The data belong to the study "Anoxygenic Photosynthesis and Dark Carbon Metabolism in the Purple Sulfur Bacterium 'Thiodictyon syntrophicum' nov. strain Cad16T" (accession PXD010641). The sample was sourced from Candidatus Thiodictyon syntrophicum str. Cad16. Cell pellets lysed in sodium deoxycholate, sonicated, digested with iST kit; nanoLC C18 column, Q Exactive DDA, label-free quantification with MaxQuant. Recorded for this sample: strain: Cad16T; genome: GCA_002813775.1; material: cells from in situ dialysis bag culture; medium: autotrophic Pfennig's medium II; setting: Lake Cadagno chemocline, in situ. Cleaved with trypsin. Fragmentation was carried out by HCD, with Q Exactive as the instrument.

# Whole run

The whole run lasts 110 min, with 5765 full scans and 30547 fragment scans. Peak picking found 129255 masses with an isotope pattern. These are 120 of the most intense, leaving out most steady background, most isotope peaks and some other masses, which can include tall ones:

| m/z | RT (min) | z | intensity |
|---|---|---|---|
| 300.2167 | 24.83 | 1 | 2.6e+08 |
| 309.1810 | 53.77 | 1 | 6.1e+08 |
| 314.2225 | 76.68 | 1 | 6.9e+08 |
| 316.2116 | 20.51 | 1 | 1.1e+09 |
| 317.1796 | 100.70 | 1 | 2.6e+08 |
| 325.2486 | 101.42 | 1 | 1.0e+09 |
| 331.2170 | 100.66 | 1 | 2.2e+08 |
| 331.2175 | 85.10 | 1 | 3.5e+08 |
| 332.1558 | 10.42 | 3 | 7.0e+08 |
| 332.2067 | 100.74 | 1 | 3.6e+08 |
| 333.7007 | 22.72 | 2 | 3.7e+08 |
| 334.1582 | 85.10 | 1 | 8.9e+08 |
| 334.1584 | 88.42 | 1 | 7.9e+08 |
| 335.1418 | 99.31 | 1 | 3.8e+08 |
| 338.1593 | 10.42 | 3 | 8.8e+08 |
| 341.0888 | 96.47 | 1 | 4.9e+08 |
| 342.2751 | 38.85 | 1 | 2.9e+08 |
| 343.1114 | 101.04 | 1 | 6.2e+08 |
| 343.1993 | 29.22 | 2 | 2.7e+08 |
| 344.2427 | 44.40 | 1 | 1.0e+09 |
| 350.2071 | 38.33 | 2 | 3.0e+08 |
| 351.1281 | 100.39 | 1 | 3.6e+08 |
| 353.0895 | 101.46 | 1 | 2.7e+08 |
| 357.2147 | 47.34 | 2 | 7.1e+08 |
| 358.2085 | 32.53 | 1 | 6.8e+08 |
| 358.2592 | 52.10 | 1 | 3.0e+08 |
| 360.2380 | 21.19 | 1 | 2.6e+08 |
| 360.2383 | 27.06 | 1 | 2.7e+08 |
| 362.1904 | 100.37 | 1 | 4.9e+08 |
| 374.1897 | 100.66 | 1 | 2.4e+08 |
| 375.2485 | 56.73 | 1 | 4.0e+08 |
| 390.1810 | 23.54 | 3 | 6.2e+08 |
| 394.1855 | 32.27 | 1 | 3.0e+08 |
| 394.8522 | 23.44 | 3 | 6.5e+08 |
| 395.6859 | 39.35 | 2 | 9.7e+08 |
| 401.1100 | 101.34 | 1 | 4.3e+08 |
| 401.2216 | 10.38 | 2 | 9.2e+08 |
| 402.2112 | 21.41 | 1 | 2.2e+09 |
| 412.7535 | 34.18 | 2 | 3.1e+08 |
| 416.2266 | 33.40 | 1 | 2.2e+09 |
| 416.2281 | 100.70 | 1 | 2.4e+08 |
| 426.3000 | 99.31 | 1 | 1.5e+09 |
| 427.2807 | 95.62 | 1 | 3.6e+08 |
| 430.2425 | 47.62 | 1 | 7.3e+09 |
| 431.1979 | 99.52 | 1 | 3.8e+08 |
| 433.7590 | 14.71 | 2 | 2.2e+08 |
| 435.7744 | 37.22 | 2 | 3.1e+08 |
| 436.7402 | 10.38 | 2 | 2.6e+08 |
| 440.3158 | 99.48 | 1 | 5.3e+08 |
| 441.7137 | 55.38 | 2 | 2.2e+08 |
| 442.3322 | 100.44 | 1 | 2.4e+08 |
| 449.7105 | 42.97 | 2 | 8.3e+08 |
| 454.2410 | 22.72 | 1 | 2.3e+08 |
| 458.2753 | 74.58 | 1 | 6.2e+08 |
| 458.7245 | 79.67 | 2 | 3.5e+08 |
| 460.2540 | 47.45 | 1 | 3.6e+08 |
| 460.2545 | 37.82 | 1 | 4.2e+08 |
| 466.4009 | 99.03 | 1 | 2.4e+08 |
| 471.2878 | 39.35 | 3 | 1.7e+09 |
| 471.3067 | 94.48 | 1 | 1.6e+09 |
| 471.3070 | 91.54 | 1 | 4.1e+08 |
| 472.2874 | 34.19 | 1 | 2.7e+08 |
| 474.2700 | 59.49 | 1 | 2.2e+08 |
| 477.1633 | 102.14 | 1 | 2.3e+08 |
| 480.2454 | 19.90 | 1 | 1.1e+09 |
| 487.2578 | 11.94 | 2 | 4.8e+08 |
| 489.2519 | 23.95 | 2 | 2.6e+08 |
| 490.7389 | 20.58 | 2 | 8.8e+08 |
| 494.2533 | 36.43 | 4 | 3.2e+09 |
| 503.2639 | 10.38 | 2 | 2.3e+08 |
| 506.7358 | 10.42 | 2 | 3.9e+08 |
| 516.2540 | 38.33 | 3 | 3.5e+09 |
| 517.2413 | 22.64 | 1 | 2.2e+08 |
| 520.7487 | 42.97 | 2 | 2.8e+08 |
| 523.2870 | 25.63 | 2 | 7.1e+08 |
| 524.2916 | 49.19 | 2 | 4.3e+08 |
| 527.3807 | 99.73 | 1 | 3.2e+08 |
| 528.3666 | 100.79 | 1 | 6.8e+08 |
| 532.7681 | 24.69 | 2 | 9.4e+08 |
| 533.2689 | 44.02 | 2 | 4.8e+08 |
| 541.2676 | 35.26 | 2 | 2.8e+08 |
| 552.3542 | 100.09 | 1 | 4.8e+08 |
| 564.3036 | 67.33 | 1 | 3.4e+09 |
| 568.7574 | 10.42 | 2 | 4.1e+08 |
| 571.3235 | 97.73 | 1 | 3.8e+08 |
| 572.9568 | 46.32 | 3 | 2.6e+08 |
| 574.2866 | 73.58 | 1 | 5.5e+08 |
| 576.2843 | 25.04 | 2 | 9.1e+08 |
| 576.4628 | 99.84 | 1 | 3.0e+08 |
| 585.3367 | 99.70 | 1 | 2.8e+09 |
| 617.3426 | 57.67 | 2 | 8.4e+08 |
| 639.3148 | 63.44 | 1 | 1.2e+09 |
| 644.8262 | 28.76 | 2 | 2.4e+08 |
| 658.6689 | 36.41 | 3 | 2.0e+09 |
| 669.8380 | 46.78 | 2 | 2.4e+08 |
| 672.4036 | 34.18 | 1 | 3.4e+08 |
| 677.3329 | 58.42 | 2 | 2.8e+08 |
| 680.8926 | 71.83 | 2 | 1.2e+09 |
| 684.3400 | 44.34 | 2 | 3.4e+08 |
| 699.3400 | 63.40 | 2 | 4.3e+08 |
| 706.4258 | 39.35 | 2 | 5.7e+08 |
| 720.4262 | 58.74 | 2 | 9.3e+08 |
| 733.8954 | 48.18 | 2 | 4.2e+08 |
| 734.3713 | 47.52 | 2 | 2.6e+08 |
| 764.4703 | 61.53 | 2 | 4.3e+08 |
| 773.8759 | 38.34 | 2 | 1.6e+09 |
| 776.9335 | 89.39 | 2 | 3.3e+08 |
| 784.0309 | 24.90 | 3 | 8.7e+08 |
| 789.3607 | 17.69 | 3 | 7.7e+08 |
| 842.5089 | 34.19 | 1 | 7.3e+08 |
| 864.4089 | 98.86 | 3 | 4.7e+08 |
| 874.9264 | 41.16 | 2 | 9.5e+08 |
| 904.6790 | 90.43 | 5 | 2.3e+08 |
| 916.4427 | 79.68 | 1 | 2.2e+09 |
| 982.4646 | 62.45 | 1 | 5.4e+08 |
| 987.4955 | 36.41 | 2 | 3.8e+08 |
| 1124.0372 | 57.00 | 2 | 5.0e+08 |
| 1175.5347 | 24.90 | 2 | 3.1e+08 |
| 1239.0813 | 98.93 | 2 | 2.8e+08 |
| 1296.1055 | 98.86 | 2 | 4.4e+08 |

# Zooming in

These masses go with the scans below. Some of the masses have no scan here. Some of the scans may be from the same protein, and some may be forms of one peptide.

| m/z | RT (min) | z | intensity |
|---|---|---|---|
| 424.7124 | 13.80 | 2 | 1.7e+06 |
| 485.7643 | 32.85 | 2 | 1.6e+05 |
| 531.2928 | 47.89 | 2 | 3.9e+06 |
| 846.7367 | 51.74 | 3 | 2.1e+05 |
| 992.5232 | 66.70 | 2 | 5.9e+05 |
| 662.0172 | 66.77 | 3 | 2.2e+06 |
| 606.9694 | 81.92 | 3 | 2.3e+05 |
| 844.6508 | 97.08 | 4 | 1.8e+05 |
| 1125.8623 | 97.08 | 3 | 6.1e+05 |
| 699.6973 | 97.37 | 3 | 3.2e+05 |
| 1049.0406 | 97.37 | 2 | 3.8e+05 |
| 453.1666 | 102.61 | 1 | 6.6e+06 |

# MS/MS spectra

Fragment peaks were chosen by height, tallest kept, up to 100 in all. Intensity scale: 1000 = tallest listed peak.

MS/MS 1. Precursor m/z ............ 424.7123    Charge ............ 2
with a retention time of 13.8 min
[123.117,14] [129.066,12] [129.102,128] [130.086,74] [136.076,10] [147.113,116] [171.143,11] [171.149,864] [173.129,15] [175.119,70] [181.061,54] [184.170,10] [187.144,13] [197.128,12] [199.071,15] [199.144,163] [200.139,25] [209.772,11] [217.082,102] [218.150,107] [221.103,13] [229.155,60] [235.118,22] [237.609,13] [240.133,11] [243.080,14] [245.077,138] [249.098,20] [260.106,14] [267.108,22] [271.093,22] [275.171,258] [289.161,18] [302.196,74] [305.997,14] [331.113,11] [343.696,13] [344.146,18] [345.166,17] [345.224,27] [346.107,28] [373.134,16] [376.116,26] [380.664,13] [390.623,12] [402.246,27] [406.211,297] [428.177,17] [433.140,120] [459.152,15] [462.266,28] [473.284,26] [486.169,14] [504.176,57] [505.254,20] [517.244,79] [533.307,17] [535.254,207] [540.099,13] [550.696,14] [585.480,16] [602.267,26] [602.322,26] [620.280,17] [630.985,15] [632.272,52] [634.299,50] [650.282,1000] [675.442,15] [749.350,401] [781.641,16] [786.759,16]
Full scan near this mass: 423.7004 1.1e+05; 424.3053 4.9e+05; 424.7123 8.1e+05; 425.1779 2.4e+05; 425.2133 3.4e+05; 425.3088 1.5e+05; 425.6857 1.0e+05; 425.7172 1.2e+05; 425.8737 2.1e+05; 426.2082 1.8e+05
Peptide matches:
1. VVDEMGAK - 99%
Fragment ions:
| m/z | ion |
|---|---|
| 147.113 | y1 +K |
| 218.150 | y2 +A |
| 275.171 | y3 +G |
| 406.211 | y4 +M |
| 535.254 | y5 +E |
| 650.282 | y6 +D |
| 749.350 | y7 +V |
| 199.144 | b2 +VV |
| 129.102 | y1-H2O |
| 130.086 | y1-NH3 |
| 200.139 | y2-H2O |
| 517.244 | y5-H2O |
| 632.272 | y6-H2O |
| 171.149 | a2 |
| 129.066 | int(GA) |
| 217.082 | int(DE-CO) |
| 245.077 | int(DE) |
| 260.106 | int(MGA) |
| 344.146 | int(VDE) |
| 376.116 | int(DEM) |
| 433.140 | int(DEMG) |

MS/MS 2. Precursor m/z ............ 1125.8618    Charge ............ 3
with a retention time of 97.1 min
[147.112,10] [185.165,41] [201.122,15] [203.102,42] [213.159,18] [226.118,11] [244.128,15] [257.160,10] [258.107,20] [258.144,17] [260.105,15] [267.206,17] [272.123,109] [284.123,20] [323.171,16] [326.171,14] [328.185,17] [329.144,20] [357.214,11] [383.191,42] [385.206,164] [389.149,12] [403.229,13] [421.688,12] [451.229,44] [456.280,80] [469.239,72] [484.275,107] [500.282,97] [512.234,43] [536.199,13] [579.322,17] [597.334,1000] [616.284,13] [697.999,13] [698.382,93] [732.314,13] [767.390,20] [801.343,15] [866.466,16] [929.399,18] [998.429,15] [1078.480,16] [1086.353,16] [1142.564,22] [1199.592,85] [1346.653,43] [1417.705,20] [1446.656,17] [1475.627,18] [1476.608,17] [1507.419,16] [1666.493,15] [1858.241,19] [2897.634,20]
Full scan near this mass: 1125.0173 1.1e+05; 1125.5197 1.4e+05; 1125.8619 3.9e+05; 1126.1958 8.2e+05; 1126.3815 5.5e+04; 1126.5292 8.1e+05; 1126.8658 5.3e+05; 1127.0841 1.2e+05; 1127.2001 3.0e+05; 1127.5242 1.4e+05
Peptide matches:
1. LVDGVPGEVESAMQSAMQEAFGSEDLTPPQQK - 90%
Fragment ions:
| m/z | ion |
|---|---|
| 147.112 | y1 +K |
| 403.229 | y3 +QQ |
| 500.282 | y4 +P |
| 597.334 | y5 +P |
| 698.382 | y6 +T |
| 1142.564 | y10 |
| 1199.592 | y11 +G |
| 1346.653 | y12 +F |
| 1417.705 | y13 +A |
| 1446.656 | y27++ |
| 213.159 | b2 +LV |
| 328.185 | b3 +D |
| 385.206 | b4 +G |
| 484.275 | b5 +V |
| 767.390 | b8 +PGE |
| 866.466 | b9 +V |
| 257.160 | y2-H2O |
| 258.144 | y2-NH3 |
| 185.165 | a2 |
| 357.214 | a4 |
| 456.280 | a5 |
| 226.118 | int(PQ) |
| 258.107 | int(QE) |
| 260.105 | int(MQ) |
| 272.123 | int(VDG) |
| 284.123 | int(PGE) |
| 323.171 | int(PPQ) |
| 329.144 | int(QEA) |
| 383.191 | int(VPGE) |
| 389.149 | int(MQE) |
| 451.229 | int(PPQQ) |
| 512.234 | int(PGEVE) |

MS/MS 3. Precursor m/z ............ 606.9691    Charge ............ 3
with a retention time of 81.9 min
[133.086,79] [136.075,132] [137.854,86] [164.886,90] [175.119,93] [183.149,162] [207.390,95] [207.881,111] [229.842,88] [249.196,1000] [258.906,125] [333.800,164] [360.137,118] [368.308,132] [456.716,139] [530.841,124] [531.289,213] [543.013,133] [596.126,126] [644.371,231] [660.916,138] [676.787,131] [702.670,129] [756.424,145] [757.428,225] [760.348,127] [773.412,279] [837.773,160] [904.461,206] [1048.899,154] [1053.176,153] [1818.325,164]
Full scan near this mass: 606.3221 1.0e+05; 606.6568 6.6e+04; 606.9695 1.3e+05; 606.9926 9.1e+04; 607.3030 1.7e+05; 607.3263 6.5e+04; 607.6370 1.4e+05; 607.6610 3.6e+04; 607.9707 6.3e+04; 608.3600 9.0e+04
Peptide matches:
1. MPLVMQNTMELVQER - 90%
Fragment ions:
| m/z | ion |
|---|---|
| 175.119 | y1 +R |
| 531.289 | y4 +VQE |
| 644.371 | y5 +L |
| 773.412 | y6 +E |
| 904.461 | y7 +M |

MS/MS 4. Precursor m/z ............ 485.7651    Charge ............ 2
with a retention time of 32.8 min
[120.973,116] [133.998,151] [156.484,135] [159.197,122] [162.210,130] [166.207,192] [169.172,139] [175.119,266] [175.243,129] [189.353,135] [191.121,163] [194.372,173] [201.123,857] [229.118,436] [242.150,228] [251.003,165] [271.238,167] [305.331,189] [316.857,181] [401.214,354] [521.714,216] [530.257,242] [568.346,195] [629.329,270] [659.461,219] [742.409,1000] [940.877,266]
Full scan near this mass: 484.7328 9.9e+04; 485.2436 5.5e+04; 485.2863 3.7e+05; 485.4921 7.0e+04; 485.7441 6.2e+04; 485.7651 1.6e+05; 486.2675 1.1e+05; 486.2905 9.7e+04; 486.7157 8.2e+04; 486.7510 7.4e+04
Peptide matches:
1. VELVEPER - 99%
Fragment ions:
| m/z | ion |
|---|---|
| 175.119 | y1 +R |
| 401.214 | y3 +PE |
| 530.257 | y4 +E |
| 629.329 | y5 +V |
| 742.409 | y6 +L |
| 229.118 | b2 +VE |
| 201.123 | a2 |

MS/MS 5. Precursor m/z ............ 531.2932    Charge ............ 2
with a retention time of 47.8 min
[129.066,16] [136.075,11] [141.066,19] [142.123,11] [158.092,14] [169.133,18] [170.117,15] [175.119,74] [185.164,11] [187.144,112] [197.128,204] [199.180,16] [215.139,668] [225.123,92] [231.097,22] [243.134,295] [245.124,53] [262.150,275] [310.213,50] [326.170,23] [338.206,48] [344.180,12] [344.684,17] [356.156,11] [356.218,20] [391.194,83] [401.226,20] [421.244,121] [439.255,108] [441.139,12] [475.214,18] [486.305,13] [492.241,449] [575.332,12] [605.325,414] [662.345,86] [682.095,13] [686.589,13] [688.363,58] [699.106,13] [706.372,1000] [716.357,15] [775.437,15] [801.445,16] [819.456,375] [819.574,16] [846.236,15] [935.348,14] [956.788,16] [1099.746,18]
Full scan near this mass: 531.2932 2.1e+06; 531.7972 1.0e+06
Peptide matches:
1. ELITLTESR - 90%
Fragment ions:
| m/z | ion |
|---|---|
| 175.119 | y1 +R |
| 262.150 | y2 +S |
| 391.194 | y3 +E |
| 492.241 | y4 +T |
| 605.325 | y5 +L |
| 706.372 | y6 +T |
| 819.456 | y7 +I |
| 243.134 | b2 +EL |
| 356.218 | b3 +I |
| 158.092 | y1-NH3 |
| 245.124 | y2-NH3 |
| 475.214 | y4-NH3 |
| 688.363 | y6-H2O |
| 344.684 | y6-H2O++ |
| 801.445 | y7-H2O |
| 401.226 | y7-H2O++ |
| 225.123 | b2-H2O |
| 338.206 | b3-H2O |
| 439.255 | b4-H2O |
| 215.139 | a2 |
| 231.097 | int(TE) |
| 326.170 | int(LTE-H2O) |
| 344.180 | int(LTE) |

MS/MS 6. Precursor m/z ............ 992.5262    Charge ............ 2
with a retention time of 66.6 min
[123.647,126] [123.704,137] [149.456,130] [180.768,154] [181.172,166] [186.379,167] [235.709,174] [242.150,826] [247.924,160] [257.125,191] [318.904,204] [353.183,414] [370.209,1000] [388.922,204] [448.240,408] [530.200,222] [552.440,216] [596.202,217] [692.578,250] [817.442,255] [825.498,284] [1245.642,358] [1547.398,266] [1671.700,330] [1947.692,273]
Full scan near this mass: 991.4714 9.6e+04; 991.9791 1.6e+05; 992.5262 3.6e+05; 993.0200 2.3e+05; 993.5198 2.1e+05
Peptide matches:
1. LQQLQQDALEQLQATEK - 90%
Fragment ions:
| m/z | ion |
|---|---|
| 448.240 | y4 |
| 817.442 | y7 +QLQ |
| 1245.642 | y11 |
| 242.150 | b2 +LQ |
| 370.209 | b3 +Q |
| 353.183 | b3-NH3 |
| 257.125 | int(QQ) |

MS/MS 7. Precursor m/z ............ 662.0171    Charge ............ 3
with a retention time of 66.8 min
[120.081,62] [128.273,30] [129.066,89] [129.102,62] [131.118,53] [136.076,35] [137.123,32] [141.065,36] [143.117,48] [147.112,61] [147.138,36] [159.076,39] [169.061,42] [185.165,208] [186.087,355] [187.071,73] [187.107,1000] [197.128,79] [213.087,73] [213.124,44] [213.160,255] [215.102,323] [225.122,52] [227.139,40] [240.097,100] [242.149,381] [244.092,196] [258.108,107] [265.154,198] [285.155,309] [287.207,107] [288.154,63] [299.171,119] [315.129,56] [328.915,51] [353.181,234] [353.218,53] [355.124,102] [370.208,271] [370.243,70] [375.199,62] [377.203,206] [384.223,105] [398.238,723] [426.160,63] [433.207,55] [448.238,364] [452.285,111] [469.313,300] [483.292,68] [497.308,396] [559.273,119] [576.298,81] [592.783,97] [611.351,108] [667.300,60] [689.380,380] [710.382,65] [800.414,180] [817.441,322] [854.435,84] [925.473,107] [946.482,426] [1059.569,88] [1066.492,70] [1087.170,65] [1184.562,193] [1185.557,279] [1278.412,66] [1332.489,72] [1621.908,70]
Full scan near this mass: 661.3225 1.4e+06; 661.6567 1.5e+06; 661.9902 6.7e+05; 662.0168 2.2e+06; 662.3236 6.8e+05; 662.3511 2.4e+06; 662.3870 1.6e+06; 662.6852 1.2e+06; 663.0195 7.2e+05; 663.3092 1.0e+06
The same neutral mass as scan 6, in a different charge state and at about the same time. Recurring here: that scan's b2, b3, y4 and y7.
Peptide matches:
1. LQQLQQDALEQLQATEK - 99%
Fragment ions:
| m/z | ion |
|---|---|
| 147.112 | y1 +K |
| 377.203 | y3 +TE |
| 448.238 | y4 +A |
| 576.298 | y5 +Q |
| 689.380 | y6 +L |
| 817.441 | y7 +Q |
| 946.482 | y8 +E |
| 1059.569 | y9 +L |
| 242.149 | b2 +LQ |
| 370.208 | b3 +Q |
| 483.292 | b4 +L |
| 611.351 | b5 +Q |
| 854.435 | b7 +QD |
| 925.473 | b8 +A |
| 129.102 | y1-H2O |
| 559.273 | y5-NH3 |
| 800.414 | y7-NH3 |
| 225.122 | b2-NH3 |
| 353.181 | b3-NH3 |
| 315.129 | int(QDA) |

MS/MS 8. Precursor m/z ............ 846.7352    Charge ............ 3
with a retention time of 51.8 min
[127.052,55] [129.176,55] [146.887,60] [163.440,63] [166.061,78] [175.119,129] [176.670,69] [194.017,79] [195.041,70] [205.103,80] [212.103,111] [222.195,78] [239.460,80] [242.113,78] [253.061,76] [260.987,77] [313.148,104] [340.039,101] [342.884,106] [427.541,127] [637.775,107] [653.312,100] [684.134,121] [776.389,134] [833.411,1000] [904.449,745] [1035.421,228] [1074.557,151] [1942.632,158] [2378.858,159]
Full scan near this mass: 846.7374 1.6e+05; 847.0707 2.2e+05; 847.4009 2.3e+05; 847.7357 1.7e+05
Peptide matches:
1. TATM[+15.9949]HFNTDVASATGLAGSGQTIDR - 90%
Fragment ions:
| m/z | ion |
|---|---|
| 175.119 | y1 +R |
| 776.389 | y7 |
| 833.411 | y8 +G |
| 904.449 | y9 +A |
| 1074.557 | y11 +GL |
| 1035.421 | b9 |
| 637.775 | b12-H2O++ |

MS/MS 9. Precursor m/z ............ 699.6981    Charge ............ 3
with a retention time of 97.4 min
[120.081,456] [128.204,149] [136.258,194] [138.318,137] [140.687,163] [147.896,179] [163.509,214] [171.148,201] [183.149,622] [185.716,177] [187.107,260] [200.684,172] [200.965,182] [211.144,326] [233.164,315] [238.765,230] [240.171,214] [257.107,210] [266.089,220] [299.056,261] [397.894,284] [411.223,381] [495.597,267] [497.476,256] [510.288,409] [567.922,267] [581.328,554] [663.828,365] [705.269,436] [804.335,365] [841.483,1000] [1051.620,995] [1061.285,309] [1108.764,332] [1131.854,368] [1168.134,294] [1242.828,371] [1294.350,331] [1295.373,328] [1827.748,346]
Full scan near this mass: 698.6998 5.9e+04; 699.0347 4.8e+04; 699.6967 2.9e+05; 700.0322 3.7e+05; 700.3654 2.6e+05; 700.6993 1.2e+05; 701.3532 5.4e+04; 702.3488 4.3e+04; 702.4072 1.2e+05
Peptide matches:
1. QEM[+15.9949]GWGVLEPLFIAVYTK - 90%
Fragment ions:
| m/z | ion |
|---|---|
| 411.223 | y3 +YTK |
| 510.288 | y4 +V |
| 581.328 | y5 +A |
| 841.483 | y7 +FI |
| 1051.620 | y9 +PL |
| 705.269 | b6 |
| 804.335 | b7 +V |
| 120.081 | imm F |

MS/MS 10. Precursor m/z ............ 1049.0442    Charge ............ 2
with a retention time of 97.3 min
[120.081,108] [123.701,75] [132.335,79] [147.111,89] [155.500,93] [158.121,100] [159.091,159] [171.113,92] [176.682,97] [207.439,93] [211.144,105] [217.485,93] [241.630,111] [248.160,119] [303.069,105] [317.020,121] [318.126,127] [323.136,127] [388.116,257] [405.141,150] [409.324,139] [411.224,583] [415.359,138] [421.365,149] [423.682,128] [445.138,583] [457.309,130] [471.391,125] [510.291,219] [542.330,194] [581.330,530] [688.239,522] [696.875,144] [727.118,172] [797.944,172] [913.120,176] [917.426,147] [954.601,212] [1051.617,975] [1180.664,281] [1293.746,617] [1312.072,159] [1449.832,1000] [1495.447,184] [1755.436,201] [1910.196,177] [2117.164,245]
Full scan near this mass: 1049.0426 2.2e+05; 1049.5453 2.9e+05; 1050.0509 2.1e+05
Same neutral mass as scan 9, at another charge and at about the same time. Shared peaks include scan 9's y3, y4, y5 and y9.
Peptide matches:
1. QEM[+15.9949]GWGVLEPLFIAVYTK - 99%
Fragment ions:
| m/z | ion |
|---|---|
| 147.111 | y1 +K |
| 248.160 | y2 +T |
| 411.224 | y3 +Y |
| 510.291 | y4 +V |
| 581.330 | y5 +A |
| 1051.617 | y9 |
| 1180.664 | y10 +E |
| 1293.746 | y11 +L |
| 1449.832 | y13 +GV |
| 405.141 | b3 +QEM[+15.9949] |
| 917.426 | b8 |
| 388.116 | b3-NH3 |
| 445.138 | b4-NH3 |
| 688.239 | b6-NH3 |
| 171.113 | int(AV) |
| 211.144 | int(PL) |
| 542.330 | int(PLFIA) |
| 120.081 | imm F |
| 159.091 | imm W |

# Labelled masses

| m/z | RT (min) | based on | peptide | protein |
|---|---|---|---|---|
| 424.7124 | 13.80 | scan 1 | VVDEMGAK | DUF2059 domain-containing protein (A0A2K8UFG7) |
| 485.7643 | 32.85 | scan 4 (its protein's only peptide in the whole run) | VELVEPER | Oxidoreductase (A0A2K8U237) (rests on one peptide) |
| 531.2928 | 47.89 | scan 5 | ELITLTESR | DUF2059 domain-containing protein (A0A2K8UFG7) |
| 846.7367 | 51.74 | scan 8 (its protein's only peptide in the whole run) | TATM[+15.9949]HFNTDVASATGLAGSGQTIDR | PEP-CTERM protein-sorting domain-containing protein (A0A2K8U614) (rests on one peptide) |
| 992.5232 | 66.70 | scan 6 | LQQLQQDALEQLQATEK | DUF2059 domain-containing protein (A0A2K8UFG7) |
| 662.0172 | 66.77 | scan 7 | LQQLQQDALEQLQATEK | DUF2059 domain-containing protein (A0A2K8UFG7) |
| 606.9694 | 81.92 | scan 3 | MPLVMQNTMELVQER | DUF2059 domain-containing protein (A0A2K8UFG7) |
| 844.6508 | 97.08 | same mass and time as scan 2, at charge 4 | LVDGVPGEVESAMQSAMQEAFGSEDLTPPQQK | DUF2059 domain-containing protein (A0A2K8UFG7) |
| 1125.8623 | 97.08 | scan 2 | LVDGVPGEVESAMQSAMQEAFGSEDLTPPQQK | DUF2059 domain-containing protein (A0A2K8UFG7) |
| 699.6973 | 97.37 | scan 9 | QEM[+15.9949]GWGVLEPLFIAVYTK | DUF2059 domain-containing protein (A0A2K8UFG7) |
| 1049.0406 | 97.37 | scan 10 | QEM[+15.9949]GWGVLEPLFIAVYTK | DUF2059 domain-containing protein (A0A2K8UFG7) |
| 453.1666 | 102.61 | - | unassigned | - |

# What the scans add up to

- Scans 1, 2, 3, 5, 6, 7, 9 and 10: 6 peptides of DUF2059 domain-containing protein (THSYN_27125, A0A2K8UFG7, Candidatus Thiodictyon). These scans cover residues 37-45, 47-86, 93-110, 136-150 and 158-174 of its 181 residues.